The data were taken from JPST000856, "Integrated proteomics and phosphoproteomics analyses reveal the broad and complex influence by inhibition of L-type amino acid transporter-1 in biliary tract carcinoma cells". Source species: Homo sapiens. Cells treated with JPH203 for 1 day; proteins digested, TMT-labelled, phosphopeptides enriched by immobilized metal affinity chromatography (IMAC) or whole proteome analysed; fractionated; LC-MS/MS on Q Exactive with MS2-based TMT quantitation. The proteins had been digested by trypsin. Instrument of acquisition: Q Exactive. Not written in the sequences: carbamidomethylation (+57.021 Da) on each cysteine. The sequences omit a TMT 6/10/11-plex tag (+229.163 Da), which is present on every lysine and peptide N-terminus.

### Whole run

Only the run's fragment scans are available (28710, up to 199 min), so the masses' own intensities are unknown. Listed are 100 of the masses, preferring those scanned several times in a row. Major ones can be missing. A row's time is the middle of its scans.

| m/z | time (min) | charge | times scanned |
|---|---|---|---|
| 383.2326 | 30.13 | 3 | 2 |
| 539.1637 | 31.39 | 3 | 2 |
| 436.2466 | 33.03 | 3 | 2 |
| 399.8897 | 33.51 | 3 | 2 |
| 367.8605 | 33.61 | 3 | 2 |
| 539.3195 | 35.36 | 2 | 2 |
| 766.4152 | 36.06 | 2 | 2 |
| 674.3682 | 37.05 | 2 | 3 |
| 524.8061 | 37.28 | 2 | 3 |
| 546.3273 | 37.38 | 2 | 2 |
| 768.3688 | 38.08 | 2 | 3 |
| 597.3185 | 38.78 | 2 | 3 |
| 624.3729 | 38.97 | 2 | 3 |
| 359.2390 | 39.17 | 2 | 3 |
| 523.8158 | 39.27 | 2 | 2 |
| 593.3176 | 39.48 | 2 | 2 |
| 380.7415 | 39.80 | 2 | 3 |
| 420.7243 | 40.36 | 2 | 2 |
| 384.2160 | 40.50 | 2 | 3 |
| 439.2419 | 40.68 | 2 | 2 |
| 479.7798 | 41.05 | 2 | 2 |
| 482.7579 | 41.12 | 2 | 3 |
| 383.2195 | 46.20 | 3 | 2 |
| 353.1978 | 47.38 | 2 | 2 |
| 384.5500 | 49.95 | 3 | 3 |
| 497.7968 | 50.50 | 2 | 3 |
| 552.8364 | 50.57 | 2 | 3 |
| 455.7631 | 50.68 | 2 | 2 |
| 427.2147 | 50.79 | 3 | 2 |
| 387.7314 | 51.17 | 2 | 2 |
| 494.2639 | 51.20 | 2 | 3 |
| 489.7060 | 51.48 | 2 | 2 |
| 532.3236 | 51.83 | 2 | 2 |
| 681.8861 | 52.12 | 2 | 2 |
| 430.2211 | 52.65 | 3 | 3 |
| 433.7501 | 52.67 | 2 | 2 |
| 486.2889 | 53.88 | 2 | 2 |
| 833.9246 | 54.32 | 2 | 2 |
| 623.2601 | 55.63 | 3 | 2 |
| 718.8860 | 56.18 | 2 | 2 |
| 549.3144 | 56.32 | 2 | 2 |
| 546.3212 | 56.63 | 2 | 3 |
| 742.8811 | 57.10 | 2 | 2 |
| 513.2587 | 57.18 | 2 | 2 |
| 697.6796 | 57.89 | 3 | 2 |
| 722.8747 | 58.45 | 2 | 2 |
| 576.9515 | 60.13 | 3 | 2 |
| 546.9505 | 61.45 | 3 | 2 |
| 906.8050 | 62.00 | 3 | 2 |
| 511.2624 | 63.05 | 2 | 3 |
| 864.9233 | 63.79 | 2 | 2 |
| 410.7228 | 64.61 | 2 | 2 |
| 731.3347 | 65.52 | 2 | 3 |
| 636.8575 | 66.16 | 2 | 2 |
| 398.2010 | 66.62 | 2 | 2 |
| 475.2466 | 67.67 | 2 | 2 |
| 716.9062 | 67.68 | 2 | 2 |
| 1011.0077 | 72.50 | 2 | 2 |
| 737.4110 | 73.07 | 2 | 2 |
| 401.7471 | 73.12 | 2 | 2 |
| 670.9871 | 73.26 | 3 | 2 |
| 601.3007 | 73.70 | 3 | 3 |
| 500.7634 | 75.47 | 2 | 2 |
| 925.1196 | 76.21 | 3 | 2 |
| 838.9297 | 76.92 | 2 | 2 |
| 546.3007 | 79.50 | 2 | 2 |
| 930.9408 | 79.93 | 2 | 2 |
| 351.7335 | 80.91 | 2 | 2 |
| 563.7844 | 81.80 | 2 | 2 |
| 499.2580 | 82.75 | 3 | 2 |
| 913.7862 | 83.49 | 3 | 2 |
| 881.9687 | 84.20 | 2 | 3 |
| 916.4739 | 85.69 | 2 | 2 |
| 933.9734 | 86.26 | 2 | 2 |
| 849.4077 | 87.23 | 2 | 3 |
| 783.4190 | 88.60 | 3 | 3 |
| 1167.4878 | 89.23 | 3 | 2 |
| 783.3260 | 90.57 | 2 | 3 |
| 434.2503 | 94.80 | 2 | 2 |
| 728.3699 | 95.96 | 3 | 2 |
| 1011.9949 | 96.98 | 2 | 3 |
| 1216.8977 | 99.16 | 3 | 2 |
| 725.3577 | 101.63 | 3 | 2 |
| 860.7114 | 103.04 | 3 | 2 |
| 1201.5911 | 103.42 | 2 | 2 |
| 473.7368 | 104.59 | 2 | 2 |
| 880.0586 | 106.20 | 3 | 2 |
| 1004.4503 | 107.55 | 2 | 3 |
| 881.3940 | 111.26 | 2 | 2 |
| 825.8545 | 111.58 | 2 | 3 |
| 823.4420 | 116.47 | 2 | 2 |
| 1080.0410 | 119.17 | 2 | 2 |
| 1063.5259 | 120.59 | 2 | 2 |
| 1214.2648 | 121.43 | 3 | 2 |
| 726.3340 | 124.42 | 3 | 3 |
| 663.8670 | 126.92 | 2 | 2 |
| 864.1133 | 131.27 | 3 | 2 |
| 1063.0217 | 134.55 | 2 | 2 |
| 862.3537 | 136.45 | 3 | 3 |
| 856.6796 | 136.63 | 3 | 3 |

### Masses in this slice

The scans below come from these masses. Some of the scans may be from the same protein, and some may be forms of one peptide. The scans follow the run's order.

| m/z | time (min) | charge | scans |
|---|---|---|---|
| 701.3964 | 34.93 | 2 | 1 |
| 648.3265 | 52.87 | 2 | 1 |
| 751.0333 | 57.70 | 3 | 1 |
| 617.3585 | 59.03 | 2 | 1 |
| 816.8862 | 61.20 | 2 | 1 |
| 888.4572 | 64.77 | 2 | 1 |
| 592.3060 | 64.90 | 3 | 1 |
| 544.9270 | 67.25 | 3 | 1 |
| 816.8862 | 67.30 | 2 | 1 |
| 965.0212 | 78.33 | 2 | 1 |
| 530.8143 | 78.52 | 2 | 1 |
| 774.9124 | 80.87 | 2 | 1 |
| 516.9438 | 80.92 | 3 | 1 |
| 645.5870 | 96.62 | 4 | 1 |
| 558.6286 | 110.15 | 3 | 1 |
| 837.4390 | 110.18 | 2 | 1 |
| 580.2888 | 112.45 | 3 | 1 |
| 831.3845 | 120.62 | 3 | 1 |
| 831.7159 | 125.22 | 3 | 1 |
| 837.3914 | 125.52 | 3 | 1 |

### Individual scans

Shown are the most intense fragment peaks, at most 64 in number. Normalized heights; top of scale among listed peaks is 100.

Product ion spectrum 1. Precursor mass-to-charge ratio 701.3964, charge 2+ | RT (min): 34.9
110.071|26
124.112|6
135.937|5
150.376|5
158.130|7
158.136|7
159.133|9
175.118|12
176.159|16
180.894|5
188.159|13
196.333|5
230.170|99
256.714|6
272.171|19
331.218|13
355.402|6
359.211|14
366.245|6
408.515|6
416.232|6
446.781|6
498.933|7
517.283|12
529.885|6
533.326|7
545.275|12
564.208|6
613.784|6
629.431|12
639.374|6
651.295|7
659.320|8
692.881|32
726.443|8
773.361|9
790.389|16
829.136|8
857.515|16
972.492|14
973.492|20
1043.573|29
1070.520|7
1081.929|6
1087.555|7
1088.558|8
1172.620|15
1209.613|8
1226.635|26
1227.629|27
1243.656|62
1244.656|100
Ion assignments: y(1) 175.118, y(2) 272.171, y(3) 629.431, y(5) 857.515, y(7) 1043.573, b(1) 359.211, b(2) 416.232, b(3) 545.275, b(4) 659.320, b(5) 773.361, y(4)-NH3 726.443, a(1) 331.218, a(3) 517.283, p-NH3^2 692.881, cleaved tag 230.170
Peptide call: EGENNKPR - very strong, 99%
Protein: Chromobox protein homolog 5 (CBX5, P45973)

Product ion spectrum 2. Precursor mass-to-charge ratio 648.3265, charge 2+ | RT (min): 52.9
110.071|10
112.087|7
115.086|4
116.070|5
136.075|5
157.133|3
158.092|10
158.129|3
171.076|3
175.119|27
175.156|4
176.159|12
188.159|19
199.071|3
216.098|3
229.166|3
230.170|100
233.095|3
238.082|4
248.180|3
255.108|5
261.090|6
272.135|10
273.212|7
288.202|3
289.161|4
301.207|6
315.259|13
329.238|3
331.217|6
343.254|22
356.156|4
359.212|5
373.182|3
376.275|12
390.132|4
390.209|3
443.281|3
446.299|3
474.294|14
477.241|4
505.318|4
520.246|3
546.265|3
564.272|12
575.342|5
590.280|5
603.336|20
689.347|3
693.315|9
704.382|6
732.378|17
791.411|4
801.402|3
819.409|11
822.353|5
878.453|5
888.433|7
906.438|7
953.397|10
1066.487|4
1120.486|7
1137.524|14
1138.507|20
Ion assignments: y(1) 175.119, y(2) 289.161, y(3) 390.209, y(4) 477.241, y(5) 564.272, y(6) 693.315, y(7) 822.353, y(8) 953.397, b(1) 343.254, b(2) 474.294, b(3) 603.336, b(4) 732.378, b(5) 819.409, b(6) 906.438, y(1)-NH3 158.092, y(2)-NH3 272.135, y(3)-NH3 373.182, y(5)-H2O 546.265, b(5)-H2O 801.402, b(6)-H2O 888.433, a(1) 315.259, a(2) 446.299, a(3) 575.342, a(4) 704.382, a(5) 791.411, a(6) 878.453, internal-MEE 390.132, imm. R-NH3 112.087, cleaved tag 230.170
Peptide call: LMEESSTNR - very strong, 99%
Protein: Polycystin-2 (PKD2, Q13563)

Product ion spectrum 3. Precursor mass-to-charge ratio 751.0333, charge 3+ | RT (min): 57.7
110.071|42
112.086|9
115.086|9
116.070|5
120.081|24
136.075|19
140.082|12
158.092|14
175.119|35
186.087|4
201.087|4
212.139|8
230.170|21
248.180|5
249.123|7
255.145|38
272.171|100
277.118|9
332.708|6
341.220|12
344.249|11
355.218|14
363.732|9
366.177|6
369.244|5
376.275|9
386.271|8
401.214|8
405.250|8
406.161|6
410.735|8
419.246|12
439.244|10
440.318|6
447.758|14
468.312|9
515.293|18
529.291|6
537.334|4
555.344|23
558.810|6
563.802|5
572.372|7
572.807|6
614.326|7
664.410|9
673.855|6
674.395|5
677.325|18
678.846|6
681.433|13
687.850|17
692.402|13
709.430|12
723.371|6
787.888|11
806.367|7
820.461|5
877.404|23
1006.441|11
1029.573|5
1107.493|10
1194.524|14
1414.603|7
Ion assignments: y(1) 175.119, y(2) 272.171, y(3) 401.214, y(5) 677.325, y(6) 806.367, y(7) 877.404, y(8) 1006.441, y(9) 1107.493, y(10) 1194.524, y(12) 1414.603, b(1) 386.271, b(3) 572.372, b(4) 709.430, b(4)^2 355.218, b(5)^2 419.246, b(6)^2 447.758, b(7)^2 529.291, b(8)^2 572.807, b(10)^2 687.850, b(11)^2 723.371, b(12)^2 787.888, y(1)-NH3 158.092, y(2)-NH3 255.145, b(2)-NH3 468.312, b(3)-NH3 555.344, b(4)-NH3 692.402, b(5)-NH3 820.461, b(5)-NH3^2 410.735, b(6)-NH3^2 439.244, b(8)-H2O^2 563.802, b(9)-H2O^2 614.326, b(10)-H2O^2 678.846, a(4) 681.433, internal-QG 186.087, internal-EA 201.087, internal-EF-CO 249.123, internal-EF 277.118, internal-EFE 406.161, imm. H 110.071, imm. R-NH3 112.086, imm. F 120.081, imm. Y 136.075, cleaved tag 230.170
Peptide call: RVSHQGYSTEAEFEEPR - very strong, 99%
Protein: Alpha-2-macroglobulin receptor-associated protein (LRPAP1, P30533)

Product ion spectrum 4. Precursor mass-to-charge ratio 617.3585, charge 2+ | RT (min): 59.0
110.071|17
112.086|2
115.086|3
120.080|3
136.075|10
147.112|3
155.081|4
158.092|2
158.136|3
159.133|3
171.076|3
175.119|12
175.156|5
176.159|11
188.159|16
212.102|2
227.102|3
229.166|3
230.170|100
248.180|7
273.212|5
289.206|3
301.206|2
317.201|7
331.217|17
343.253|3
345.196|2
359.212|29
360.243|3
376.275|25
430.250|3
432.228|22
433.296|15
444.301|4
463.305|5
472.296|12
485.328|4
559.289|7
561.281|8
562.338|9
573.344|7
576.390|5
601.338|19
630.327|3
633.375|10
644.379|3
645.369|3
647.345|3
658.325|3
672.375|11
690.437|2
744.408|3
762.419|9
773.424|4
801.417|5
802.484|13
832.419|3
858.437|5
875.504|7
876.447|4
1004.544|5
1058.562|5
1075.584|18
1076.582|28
Ion assignments: y(1) 376.275, y(2) 433.296, y(3) 562.338, y(4) 633.375, y(5) 762.419, y(6) 875.504, b(1) 359.212, b(2) 472.296, b(3) 601.338, b(4) 672.375, b(5) 801.417, b(6) 858.437, y(5)-H2O 744.408, a(1) 331.217, a(2) 444.301, a(3) 573.344, a(4) 644.379, a(5) 773.424, cleaved tag 230.170
Peptide call: ELEAEGK - very strong, 99%
Protein: Macoilin (MACO1, Q8N5G2)

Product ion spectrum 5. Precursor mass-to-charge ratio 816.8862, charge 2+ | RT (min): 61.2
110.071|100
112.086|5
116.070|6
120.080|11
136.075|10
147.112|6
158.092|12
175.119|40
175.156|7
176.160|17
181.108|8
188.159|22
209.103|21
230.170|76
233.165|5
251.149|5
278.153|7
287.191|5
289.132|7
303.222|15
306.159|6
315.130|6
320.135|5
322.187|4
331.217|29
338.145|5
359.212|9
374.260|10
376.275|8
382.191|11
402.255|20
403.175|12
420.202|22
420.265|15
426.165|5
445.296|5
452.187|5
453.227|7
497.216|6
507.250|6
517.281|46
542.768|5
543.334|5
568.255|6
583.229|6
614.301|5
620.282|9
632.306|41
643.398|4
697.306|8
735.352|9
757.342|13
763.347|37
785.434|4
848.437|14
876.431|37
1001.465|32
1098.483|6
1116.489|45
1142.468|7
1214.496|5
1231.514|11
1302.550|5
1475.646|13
Ion assignments: y(1) 175.119, y(2) 306.159, y(3) 420.202, y(5) 620.282, y(6) 757.342, y(8) 1001.465, y(9) 1116.489, y(10) 1231.514, y(11) 1302.550, b(1) 331.217, b(2) 402.255, b(3) 517.281, b(4) 632.306, b(5) 763.347, b(6) 876.431, b(7)^2 507.250, b(8)^2 542.768, y(1)-NH3 158.092, y(2)-NH3 289.132, y(3)-NH3 403.175, y(9)-H2O 1098.483, y(10)-NH3 1214.496, b(4)-H2O 614.301, a(1) 303.222, a(2) 374.260, a(5) 735.352, a(6) 848.437, internal-HA-CO 181.108, internal-HA 209.103, internal-IH 251.149, internal-AEN 315.130, internal-HAE-H2O 320.135, internal-IHA 322.187, internal-HAE 338.145, internal-MIH 382.191, internal-HAEN 452.187, internal-MIHA 453.227, internal-DMIH 497.216, imm. H 110.071, imm. R-NH3 112.086, cleaved tag 230.170
Peptide call: TAN(+0.98)DMIHAENMR - very strong, 99%
Protein: Moesin (MSN, P26038)

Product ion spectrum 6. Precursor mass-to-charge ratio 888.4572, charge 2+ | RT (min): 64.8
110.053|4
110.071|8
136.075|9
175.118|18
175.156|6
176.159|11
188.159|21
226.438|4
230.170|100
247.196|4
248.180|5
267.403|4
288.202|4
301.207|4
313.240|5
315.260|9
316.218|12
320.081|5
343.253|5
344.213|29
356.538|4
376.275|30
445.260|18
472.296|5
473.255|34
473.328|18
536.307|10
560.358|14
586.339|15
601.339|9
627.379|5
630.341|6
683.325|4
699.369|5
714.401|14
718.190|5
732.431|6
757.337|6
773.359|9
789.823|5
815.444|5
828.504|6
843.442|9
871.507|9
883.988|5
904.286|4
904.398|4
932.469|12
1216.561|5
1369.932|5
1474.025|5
Ion assignments: y(1) 376.275, y(2) 473.328, y(3) 560.358, y(6) 932.469, b(1) 344.213, b(2) 473.255, b(3) 586.339, b(4) 714.401, b(5) 843.442, a(1) 316.218, a(2) 445.260, a(5) 815.444, cleaved tag 230.170
Peptide call: NELQEPCDSPK as its M+1 isotope - very strong, 99%
Protein: Pre-mRNA cleavage complex 2 protein Pcf11 (PCF11, O94913)

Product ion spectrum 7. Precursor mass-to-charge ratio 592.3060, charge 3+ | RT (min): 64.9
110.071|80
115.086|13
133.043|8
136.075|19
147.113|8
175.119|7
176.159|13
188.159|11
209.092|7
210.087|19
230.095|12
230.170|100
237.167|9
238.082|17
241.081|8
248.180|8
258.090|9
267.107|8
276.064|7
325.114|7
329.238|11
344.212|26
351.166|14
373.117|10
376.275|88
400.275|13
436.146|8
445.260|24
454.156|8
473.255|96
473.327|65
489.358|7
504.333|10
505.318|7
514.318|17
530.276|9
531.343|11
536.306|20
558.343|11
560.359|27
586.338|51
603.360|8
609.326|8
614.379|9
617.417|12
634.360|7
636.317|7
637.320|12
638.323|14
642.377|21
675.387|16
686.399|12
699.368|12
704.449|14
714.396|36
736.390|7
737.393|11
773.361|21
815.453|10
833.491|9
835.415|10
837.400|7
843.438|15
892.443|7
Ion assignments: y(1) 376.275, y(2) 473.327, y(2)^2 237.167, y(3) 560.359, y(4) 675.387, y(5) 835.415, b(1) 344.212, b(2) 473.255, b(3) 586.338, b(4) 714.396, b(5) 843.438, a(2) 445.260, a(3) 558.343, a(4) 686.399, internal-PC-CO 230.095, internal-PC 258.090, internal-CD 276.064, internal-PCD 373.117, imm. C(cam) 133.043, cleaved tag 230.170
Peptide call: NELQEPCDSPK - very strong, 99%
Protein: Pre-mRNA cleavage complex 2 protein Pcf11 (PCF11, O94913)

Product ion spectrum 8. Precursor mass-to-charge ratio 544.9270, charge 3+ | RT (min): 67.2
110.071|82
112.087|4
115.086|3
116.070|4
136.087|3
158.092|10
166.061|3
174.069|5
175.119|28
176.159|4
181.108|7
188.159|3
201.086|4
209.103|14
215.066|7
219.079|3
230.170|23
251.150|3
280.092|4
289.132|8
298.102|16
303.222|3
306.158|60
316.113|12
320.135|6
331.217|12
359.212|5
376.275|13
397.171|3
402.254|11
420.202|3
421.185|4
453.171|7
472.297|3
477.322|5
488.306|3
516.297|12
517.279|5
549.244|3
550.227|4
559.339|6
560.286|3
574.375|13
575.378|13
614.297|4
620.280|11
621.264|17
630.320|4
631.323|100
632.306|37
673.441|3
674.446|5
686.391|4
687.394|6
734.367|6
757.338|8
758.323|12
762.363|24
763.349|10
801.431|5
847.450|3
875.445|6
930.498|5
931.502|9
The same neutral mass as scan 5, in a different charge state, but 6 min later. A modification may sit on another residue here, which would move the fragments between the two sites. The peaks in common include that scan's b(1), b(2), y(1) and y(2).
Ion assignments: y(1) 175.119, y(2) 306.158, y(3) 421.185, y(4) 550.227, y(5) 621.264, y(6) 758.323, b(1) 331.217, b(2) 402.254, b(3) 516.297, b(4) 631.323, b(5) 762.363, b(6) 875.445, y(1)-NH3 158.092, y(2)-NH3 289.132, b(4)-NH3 614.297, a(1) 303.222, a(3) 488.306, a(5) 734.367, a(6) 847.450, internal-HA-CO 181.108, internal-AE 201.086, internal-HA 209.103, internal-IH 251.150, internal-AEN(+0.98)-H2O 298.102, internal-AEN(+0.98) 316.113, internal-HAEN(+0.98) 453.171, imm. H 110.071, imm. R-NH3 112.087, cleaved tag 230.170
Peptide call: TANDMIHAEN(+0.98)MR - very strong, 99%
Protein: Moesin (MSN, P26038)

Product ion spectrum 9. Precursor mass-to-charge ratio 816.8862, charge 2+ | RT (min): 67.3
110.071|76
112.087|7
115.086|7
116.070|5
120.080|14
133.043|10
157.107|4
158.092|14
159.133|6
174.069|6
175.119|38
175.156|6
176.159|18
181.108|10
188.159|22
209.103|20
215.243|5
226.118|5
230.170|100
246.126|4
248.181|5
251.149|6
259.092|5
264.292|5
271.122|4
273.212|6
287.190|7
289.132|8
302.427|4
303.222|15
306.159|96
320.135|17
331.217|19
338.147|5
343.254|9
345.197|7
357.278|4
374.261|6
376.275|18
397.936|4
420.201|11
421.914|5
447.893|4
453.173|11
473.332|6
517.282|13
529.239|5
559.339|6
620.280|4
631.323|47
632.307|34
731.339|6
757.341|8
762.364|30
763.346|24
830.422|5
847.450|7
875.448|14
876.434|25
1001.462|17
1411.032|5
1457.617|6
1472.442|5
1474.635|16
Same precursor as scan 5, but 6 min later. Shared peaks include that scan's b(5), b(6), y(1), y(2), y(3), y(5), y(6) and y(8).
Ion assignments: y(1) 175.119, y(2) 306.159, y(3) 420.201, y(5) 620.280, y(6) 757.341, y(8) 1001.462, b(1) 331.217, b(3) 517.282, b(4) 632.307, b(5) 763.346, b(6) 876.434, y(1)-H2O 157.107, y(1)-NH3 158.092, y(2)-NH3 289.132, a(1) 303.222, a(2) 374.261, internal-HA-CO 181.108, internal-HA 209.103, internal-IH 251.149, internal-HAE-H2O 320.135, internal-HAE 338.147, imm. H 110.071, imm. R-NH3 112.087, cleaved tag 230.170
Peptide call: TAN(+0.98)DMIHAENMR - strong, 95%
Protein: Moesin (MSN, P26038)

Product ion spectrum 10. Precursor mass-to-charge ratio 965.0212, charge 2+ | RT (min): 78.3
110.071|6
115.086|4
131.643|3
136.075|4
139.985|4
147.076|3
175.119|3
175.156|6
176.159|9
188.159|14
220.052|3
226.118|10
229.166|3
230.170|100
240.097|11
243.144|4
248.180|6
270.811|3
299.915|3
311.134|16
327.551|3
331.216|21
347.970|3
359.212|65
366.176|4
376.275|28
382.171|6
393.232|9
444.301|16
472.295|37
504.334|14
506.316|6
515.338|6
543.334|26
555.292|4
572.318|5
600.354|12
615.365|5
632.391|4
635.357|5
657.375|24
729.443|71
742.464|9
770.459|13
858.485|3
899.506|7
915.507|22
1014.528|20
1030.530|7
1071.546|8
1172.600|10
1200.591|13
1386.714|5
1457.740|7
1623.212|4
Ion assignments: y(1) 376.275, y(2) 504.334, y(3) 632.391, y(4) 729.443, y(5) 858.485, y(6) 915.507, y(7) 1030.530, y(11) 1386.714, y(12) 1457.740, b(1) 359.212, b(2) 472.295, b(3) 543.334, b(4) 600.354, b(5) 657.375, b(6) 770.459, b(7) 899.506, b(8) 1014.528, b(9) 1071.546, b(10) 1200.591, y(3)-NH3 615.365, a(1) 331.216, a(2) 444.301, a(3) 515.338, a(6) 742.464, a(10) 1172.600, internal-PQ 226.118, cleaved tag 230.170
Peptide call: ELAGGLEDGEPQQK - very strong, 99%
Protein: Zinc phosphodiesterase ELAC protein 2 (ELAC2, Q9BQ52)

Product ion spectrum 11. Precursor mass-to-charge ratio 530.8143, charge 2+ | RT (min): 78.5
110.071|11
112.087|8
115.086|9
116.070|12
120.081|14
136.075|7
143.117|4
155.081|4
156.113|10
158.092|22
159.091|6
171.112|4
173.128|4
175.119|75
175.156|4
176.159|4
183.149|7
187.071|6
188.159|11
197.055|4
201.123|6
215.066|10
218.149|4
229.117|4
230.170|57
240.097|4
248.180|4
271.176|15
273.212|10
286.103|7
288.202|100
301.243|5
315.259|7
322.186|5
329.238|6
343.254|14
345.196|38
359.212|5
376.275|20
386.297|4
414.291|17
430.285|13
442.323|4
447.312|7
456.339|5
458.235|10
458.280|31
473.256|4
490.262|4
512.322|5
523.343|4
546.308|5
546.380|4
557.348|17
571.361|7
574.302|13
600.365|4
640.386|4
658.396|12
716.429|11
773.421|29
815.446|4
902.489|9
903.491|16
Ion assignments: y(1) 175.119, y(2) 288.202, y(6) 716.429, b(1) 345.196, b(2) 458.280, b(3) 557.348, b(4) 658.396, b(5) 773.421, y(1)-NH3 158.092, y(2)-NH3 271.176, b(4)-H2O 640.386, a(2) 430.285, internal-VT-CO 173.128, internal-VT 201.123, internal-DL 229.117, imm. R-NH3 112.087, cleaved tag 230.170
Peptide call: DLVTDLR - weak, 40%; DLLSDLR - weak, 40%

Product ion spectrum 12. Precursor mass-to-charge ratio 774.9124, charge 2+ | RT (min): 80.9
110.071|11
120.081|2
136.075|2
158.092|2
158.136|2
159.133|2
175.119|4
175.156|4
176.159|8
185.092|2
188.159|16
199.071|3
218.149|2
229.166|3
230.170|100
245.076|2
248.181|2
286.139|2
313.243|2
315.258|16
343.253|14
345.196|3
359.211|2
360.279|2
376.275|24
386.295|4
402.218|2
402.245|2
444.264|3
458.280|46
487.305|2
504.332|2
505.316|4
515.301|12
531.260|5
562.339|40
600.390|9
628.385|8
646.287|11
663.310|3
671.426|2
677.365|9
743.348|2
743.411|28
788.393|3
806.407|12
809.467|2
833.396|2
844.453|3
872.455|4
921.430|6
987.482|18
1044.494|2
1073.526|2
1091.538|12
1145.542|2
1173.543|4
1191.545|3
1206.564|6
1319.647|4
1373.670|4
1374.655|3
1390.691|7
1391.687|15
Ion assignments: y(1) 376.275, y(2) 505.316, y(3) 562.339, y(4) 677.365, y(5) 806.407, y(6) 921.430, y(8) 1091.538, y(9) 1206.564, b(1) 343.253, b(2) 458.280, b(3) 515.301, b(4) 628.385, b(5) 743.411, b(6) 872.455, b(7) 987.482, b(8) 1044.494, b(9) 1173.543, y(5)-H2O 788.393, y(8)-H2O 1073.526, a(1) 315.258, a(3) 487.305, a(4) 600.390, a(6) 844.453, a(9) 1145.542, internal-DE 245.076, internal-DGL 286.139, cleaved tag 230.170
Peptide call: LDGLDEDGEK - very strong, 99%
Protein: Alpha-2-macroglobulin receptor-associated protein (LRPAP1, P30533)

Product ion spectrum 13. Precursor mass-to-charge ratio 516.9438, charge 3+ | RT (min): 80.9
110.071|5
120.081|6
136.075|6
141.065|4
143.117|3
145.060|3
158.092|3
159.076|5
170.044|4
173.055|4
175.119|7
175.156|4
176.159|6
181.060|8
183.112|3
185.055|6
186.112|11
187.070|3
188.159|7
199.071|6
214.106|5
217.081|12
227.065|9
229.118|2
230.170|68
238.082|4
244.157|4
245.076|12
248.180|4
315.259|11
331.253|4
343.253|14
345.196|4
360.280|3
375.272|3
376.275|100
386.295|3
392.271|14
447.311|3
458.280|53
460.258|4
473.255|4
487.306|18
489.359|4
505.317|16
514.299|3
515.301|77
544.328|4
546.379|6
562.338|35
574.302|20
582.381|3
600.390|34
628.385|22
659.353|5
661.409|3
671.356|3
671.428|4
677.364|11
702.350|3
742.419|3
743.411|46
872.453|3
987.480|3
Same neutral mass as scan 12, at another charge and at about the same time. Recurring here: scan 12's b(4), b(5), b(6), b(7), y(1), y(2), y(3) and y(4).
Ion assignments: y(1) 376.275, y(2) 505.317, y(3) 562.338, y(4) 677.364, b(1) 343.253, b(2) 458.280, b(3) 515.301, b(4) 628.385, b(5) 743.411, b(6) 872.453, b(7) 987.480, y(2)-H2O^2 244.157, y(3)-H2O 544.328, y(4)-H2O 659.353, a(1) 315.259, a(3) 487.306, a(4) 600.390, internal-DG-CO 145.060, internal-GE-CO 159.076, internal-DG 173.055, internal-GE 187.070, internal-DE-CO 217.081, internal-DE-H2O 227.065, internal-LD 229.118, internal-DE 245.076, cleaved tag 230.170
Peptide call: LDGLDEDGEK - very strong, 99%
Protein: Alpha-2-macroglobulin receptor-associated protein (LRPAP1, P30533)

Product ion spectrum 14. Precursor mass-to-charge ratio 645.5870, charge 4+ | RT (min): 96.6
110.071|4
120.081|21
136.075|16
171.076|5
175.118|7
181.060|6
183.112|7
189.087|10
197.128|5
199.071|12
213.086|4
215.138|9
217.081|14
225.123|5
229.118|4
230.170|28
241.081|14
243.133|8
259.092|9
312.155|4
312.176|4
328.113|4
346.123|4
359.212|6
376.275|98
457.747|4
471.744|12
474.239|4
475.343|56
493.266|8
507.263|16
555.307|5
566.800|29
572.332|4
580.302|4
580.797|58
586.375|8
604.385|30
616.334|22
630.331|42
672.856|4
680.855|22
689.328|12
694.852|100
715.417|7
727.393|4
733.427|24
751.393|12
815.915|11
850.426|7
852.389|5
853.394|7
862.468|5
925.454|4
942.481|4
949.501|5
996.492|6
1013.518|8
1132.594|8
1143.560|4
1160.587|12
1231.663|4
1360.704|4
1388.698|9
Ion assignments: y(1) 376.275, y(2) 475.343, y(3) 604.385, y(4) 733.427, y(5) 862.468, y(6) 949.501, b(1) 359.212, b(3) 572.332, b(7) 942.481, b(7)^2 471.744, b(8) 1013.518, b(8)^2 507.263, b(9) 1160.587, b(9)^2 580.797, b(10)^2 630.331, b(11) 1388.698, b(11)^2 694.852, b(12)^2 751.393, b(13)^2 815.915, y(3)-H2O 586.375, y(4)-H2O 715.417, b(3)-NH3 555.307, b(7)-NH3 925.454, b(8)-NH3 996.492, b(9)-NH3 1143.560, b(14)-H2O^2 850.426, a(9) 1132.594, a(11) 1360.704, internal-ES-CO 189.087, internal-ES-H2O 199.071, internal-EL-CO 215.138, internal-ES 217.081, internal-EL-H2O 225.123, internal-VE 229.118, internal-EE-H2O 241.081, internal-EL 243.133, internal-EE 259.092, internal-ESE-H2O 328.113, internal-ESE 346.123, imm. F 120.081, cleaved tag 230.170
Peptide call: EGRPSGEAFVELESEEEVK - very strong, 99%
Protein: Heterogeneous nuclear ribonucleoprotein H2 (HNRNPH2, P55795)

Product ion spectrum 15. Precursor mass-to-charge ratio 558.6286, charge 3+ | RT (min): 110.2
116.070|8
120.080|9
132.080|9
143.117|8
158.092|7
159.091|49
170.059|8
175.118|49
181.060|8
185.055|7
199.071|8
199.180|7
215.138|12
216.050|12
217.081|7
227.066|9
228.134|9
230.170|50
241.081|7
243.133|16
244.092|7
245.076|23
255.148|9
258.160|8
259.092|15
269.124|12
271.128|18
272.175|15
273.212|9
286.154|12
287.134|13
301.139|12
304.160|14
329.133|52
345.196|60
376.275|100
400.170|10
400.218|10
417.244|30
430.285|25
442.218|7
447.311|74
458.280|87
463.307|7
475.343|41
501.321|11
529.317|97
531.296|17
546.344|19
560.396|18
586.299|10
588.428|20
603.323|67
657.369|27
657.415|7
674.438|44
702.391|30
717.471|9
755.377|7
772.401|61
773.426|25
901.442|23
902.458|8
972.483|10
Ion assignments: y(1) 175.118, y(2) 304.160, y(3) 417.244, y(4) 603.323, y(5) 702.391, y(6) 773.426, b(1) 345.196, b(2) 458.280, b(3) 529.317, b(4) 657.369, b(5) 772.401, b(6) 901.442, b(7) 972.483, y(1)-NH3 158.092, y(2)-NH3 287.134, y(3)-NH3 400.218, y(4)-NH3 586.299, b(5)-NH3 755.377, a(2) 430.285, a(3) 501.321, internal-LE-CO 215.138, internal-DE-CO 217.081, internal-DE-H2O 227.066, internal-LE 243.133, internal-QD 244.092, internal-DE 245.076, internal-VW-CO 258.160, internal-VW 286.154, imm. W 159.091, cleaved tag 230.170
Peptide call: DLAQDEAVWLER - very strong, 99%
Protein: DNA-3-methyladenine glycosylase (MPG, P29372)

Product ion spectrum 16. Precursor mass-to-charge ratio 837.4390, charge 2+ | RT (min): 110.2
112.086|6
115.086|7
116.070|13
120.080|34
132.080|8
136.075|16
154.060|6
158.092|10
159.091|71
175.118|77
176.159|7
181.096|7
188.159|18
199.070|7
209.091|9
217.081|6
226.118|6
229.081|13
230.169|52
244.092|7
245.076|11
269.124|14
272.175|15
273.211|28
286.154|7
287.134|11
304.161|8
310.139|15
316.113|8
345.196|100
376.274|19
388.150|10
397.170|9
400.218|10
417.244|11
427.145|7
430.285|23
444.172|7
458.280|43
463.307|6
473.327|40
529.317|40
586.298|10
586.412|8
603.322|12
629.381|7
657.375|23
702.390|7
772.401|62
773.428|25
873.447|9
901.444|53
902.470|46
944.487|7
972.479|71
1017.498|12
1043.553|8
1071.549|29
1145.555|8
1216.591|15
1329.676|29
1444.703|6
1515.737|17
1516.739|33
Same neutral mass as scan 15, in a different charge state and at about the same time. Shared peaks include scan 15's b(6), b(7), y(1), y(2), y(3), y(4), y(5) and y(6).
Ion assignments: y(1) 175.118, y(2) 304.161, y(3) 417.244, y(4) 603.322, y(5) 702.390, y(6) 773.428, y(7) 902.470, y(8) 1017.498, y(9) 1145.555, y(10) 1216.591, y(11) 1329.676, b(1) 345.196, b(2) 458.280, b(3) 529.317, b(4) 657.375, b(5) 772.401, b(6) 901.444, b(7) 972.479, b(8) 1071.549, y(1)-NH3 158.092, y(2)-H2O 286.154, y(2)-NH3 287.134, y(3)-NH3 400.218, y(4)-NH3 586.298, a(2) 430.285, a(4) 629.381, a(6) 873.447, a(7) 944.487, a(8) 1043.553, internal-DE-CO 217.081, internal-QD 244.092, internal-DE 245.076, internal-DEA 316.113, internal-AQDE 444.172, imm. R-NH3 112.086, imm. W 159.091, cleaved tag 230.169
Peptide call: DLAQDEAVWLER - very strong, 99%
Protein: DNA-3-methyladenine glycosylase (MPG, P29372)

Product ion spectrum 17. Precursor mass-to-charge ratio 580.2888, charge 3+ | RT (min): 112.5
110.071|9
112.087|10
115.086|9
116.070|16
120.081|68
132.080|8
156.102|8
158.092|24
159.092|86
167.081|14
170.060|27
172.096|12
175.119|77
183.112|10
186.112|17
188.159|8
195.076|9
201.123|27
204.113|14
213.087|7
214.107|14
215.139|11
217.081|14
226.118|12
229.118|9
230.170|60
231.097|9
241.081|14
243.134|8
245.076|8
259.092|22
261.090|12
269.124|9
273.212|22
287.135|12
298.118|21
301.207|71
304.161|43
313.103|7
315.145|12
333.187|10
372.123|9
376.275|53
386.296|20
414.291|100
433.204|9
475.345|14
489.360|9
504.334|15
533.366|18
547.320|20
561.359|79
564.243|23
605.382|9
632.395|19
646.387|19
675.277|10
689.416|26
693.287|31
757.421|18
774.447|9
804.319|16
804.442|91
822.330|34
Ion assignments: y(1) 175.119, y(2) 304.161, y(3) 433.204, y(4) 564.243, y(5) 693.287, y(6) 822.330, b(1) 301.207, b(2) 414.291, b(3) 561.359, b(4) 632.395, b(5) 689.416, b(6) 804.442, y(1)-NH3 158.092, y(2)-NH3 287.135, y(5)-H2O 675.277, y(6)-H2O 804.319, a(1) 273.212, a(2) 386.296, a(3) 533.366, internal-DI-CO 201.123, internal-IE-CO 215.139, internal-DI 229.118, internal-EE-CO 231.097, internal-EE-H2O 241.081, internal-IE 243.134, internal-EE 259.092, internal-EM 261.090, imm. R-NH3 112.087, imm. F 120.081, cleaved tag 230.170
Peptide call: ALFAGDIEEMEER - very strong, 99%
Protein: Zinc phosphodiesterase ELAC protein 2 (ELAC2, Q9BQ52)

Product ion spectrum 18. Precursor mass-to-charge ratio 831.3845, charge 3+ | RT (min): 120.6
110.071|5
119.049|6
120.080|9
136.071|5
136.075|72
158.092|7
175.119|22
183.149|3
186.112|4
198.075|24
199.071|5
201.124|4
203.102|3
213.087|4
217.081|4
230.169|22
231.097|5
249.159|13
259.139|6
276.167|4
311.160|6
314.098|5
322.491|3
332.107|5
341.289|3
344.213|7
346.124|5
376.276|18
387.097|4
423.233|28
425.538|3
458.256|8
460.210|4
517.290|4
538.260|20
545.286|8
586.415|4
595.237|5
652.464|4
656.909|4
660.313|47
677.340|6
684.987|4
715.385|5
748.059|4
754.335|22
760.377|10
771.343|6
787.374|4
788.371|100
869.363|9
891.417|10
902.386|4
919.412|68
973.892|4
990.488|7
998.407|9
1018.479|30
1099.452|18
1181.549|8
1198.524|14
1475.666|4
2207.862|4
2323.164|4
Ion assignments: y(1) 175.119, y(2) 276.167, y(3) 423.233, y(4) 538.260, y(6) 754.335, y(7) 869.363, y(8) 998.407, y(9) 1099.452, y(10) 1198.524, y(13)^2 787.374, b(1) 344.213, b(2) 458.256, b(3) 545.286, b(4) 660.313, b(5) 788.371, b(6) 919.412, b(7) 1018.479, b(8) 1181.549, y(1)-NH3 158.092, y(2)-NH3 259.139, b(5)-NH3 771.343, b(6)-NH3 902.386, a(3) 517.290, a(5) 760.377, a(6) 891.417, a(7) 990.488, internal-DT-H2O 199.071, internal-VT 201.124, internal-TE-CO 203.102, internal-TE-H2O 213.087, internal-DT 217.081, internal-TE 231.097, internal-DTD-H2O 314.098, internal-DTD 332.107, internal-TED 346.124, imm. F 120.080, imm. Y 136.075, cleaved tag 230.169
Peptide call: NNSDQMVYIVTEDTDDFTR - very strong, 99%
Protein: Phospholipid scramblase 4 (PLSCR4, Q9NRQ2)

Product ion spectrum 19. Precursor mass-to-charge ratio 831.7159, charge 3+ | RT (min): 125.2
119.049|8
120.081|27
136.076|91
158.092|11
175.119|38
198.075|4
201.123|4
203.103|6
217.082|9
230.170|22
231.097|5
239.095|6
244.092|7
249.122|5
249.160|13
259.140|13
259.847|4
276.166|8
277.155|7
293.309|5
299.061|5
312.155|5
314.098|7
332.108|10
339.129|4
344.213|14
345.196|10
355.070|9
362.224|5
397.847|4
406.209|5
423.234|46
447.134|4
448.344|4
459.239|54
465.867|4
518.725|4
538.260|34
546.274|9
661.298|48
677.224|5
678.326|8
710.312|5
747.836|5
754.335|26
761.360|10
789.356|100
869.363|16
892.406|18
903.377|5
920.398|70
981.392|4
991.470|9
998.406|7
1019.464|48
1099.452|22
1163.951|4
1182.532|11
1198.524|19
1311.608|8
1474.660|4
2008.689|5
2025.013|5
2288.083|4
Compared with scan 18, the neutral mass is about 0.99 Da heavier. The peaks in common include that scan's y(2), y(3), y(4), y(6), y(7), y(8), y(9) and y(10). Shifted by that mass: that scan's b(2) to 459.239, b(3) to 546.274, b(4) to 661.298, b(5) to 789.356, b(6) to 920.398.
Ion assignments: y(1) 175.119, y(2) 276.166, y(3) 423.234, y(4) 538.260, y(6) 754.335, y(7) 869.363, y(8) 998.406, y(9) 1099.452, y(10) 1198.524, y(11) 1311.608, y(12) 1474.660, b(1) 344.213, b(2) 459.239, b(3) 546.274, b(4) 661.298, b(5) 789.356, b(6) 920.398, b(7) 1019.464, b(8) 1182.532, y(1)-NH3 158.092, y(2)-NH3 259.140, y(3)-NH3 406.209, b(6)-NH3 903.377, a(5) 761.360, a(6) 892.406, a(7) 991.470, internal-VT 201.123, internal-TE-CO 203.103, internal-DT 217.082, internal-TE 231.097, internal-DQ 244.092, internal-FT 249.122, internal-YI-CO 249.160, internal-YI 277.155, internal-DTD-H2O 314.098, internal-DTD 332.108, internal-DTDD 447.134, imm. F 120.081, imm. Y 136.076, cleaved tag 230.170
Peptide call: NN(+0.98)SDQMVYIVTEDTDDFTR - strong, 90%; N(+0.98)NSDQMVYIVTEDTDDFTR - very weak, 10%
Protein: Phospholipid scramblase 4 (PLSCR4, Q9NRQ2)

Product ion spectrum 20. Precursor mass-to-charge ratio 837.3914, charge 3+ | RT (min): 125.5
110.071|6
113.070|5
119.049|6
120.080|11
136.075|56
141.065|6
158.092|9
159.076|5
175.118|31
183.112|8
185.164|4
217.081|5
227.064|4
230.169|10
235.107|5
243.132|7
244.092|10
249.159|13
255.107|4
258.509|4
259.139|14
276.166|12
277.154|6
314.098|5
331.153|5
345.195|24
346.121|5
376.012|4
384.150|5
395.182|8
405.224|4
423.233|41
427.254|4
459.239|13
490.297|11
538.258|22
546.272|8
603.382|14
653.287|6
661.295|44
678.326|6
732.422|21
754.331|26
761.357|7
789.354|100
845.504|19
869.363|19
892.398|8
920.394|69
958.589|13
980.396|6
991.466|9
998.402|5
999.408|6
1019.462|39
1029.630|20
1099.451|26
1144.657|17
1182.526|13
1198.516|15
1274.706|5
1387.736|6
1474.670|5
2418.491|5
Ion assignments: y(1) 175.118, y(2) 276.166, y(3) 423.233, y(4) 538.258, y(5) 653.287, y(6) 754.331, y(7) 869.363, y(8) 998.402, y(9) 1099.451, y(12) 1474.670, b(1) 345.195, b(2) 459.239, b(3) 546.272, b(4) 661.295, b(5) 789.354, b(8) 1198.516, y(1)-NH3 158.092, y(2)-NH3 259.139, y(3)-H2O 405.224, y(8)-H2O 980.396, a(5) 761.357, internal-DT 217.081, internal-DQ 244.092, internal-YI-CO 249.159, internal-YI 277.154, internal-TED 346.121, imm. F 120.080, imm. Y 136.075, cleaved tag 230.169, y(8) 13C 999.408
Peptide call: N(+0.98)NSDQM(+15.99)VYIVTEDTDDFTR as its M+1 isotope - strong, 85%
Protein: Phospholipid scramblase 4 (PLSCR4, Q9NRQ2)

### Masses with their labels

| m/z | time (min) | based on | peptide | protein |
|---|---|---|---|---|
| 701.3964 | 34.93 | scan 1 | EGENNKPR | CBX5 |
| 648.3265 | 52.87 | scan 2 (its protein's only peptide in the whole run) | LMEESSTNR | PKD2 (rests on one peptide) |
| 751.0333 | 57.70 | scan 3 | RVSHQGYSTEAEFEEPR | LRPAP1 |
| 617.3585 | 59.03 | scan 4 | ELEAEGK | MACO1 |
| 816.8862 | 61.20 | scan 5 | TAN(+0.98)DMIHAENMR | MSN |
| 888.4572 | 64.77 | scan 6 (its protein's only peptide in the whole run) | NELQEPCDSPK as its M+1 isotope | PCF11 (rests on one peptide) |
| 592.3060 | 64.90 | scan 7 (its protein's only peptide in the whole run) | NELQEPCDSPK | PCF11 (rests on one peptide) |
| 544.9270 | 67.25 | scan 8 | TANDMIHAEN(+0.98)MR | MSN |
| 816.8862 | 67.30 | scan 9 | TAN(+0.98)DMIHAENMR | MSN |
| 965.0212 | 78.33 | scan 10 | ELAGGLEDGEPQQK | ELAC2 |
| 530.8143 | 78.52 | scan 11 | DLVTDLR (only a guess) | - |
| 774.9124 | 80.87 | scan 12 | LDGLDEDGEK | LRPAP1 |
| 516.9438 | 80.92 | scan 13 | LDGLDEDGEK | LRPAP1 |
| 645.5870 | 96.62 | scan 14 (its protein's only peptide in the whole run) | EGRPSGEAFVELESEEEVK | HNRNPH2 (rests on one peptide) |
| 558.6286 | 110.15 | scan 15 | DLAQDEAVWLER | MPG |
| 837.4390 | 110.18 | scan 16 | DLAQDEAVWLER | MPG |
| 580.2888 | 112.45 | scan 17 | ALFAGDIEEMEER | ELAC2 |
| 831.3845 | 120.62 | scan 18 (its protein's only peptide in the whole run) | NNSDQMVYIVTEDTDDFTR | PLSCR4 (rests on one peptide) |
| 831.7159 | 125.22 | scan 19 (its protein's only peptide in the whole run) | NN(+0.98)SDQMVYIVTEDTDDFTR (site uncertain) | PLSCR4 (rests on one peptide) |
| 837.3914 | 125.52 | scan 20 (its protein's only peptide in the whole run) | N(+0.98)NSDQM(+15.99)VYIVTEDTDDFTR as its M+1 isotope | PLSCR4 (rests on one peptide) |

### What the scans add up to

- Scans 3, 12 and 13: 2 peptides of Alpha-2-macroglobulin receptor-associated protein (LRPAP1, P30533). These scans cover residues 98-107 and 240-256 of its 357 residues.
- Scans 10 and 17: 2 peptides of Zinc phosphodiesterase ELAC protein 2 (ELAC2, Q9BQ52). These scans cover residues 769-781 and 798-811 of its 826 residues.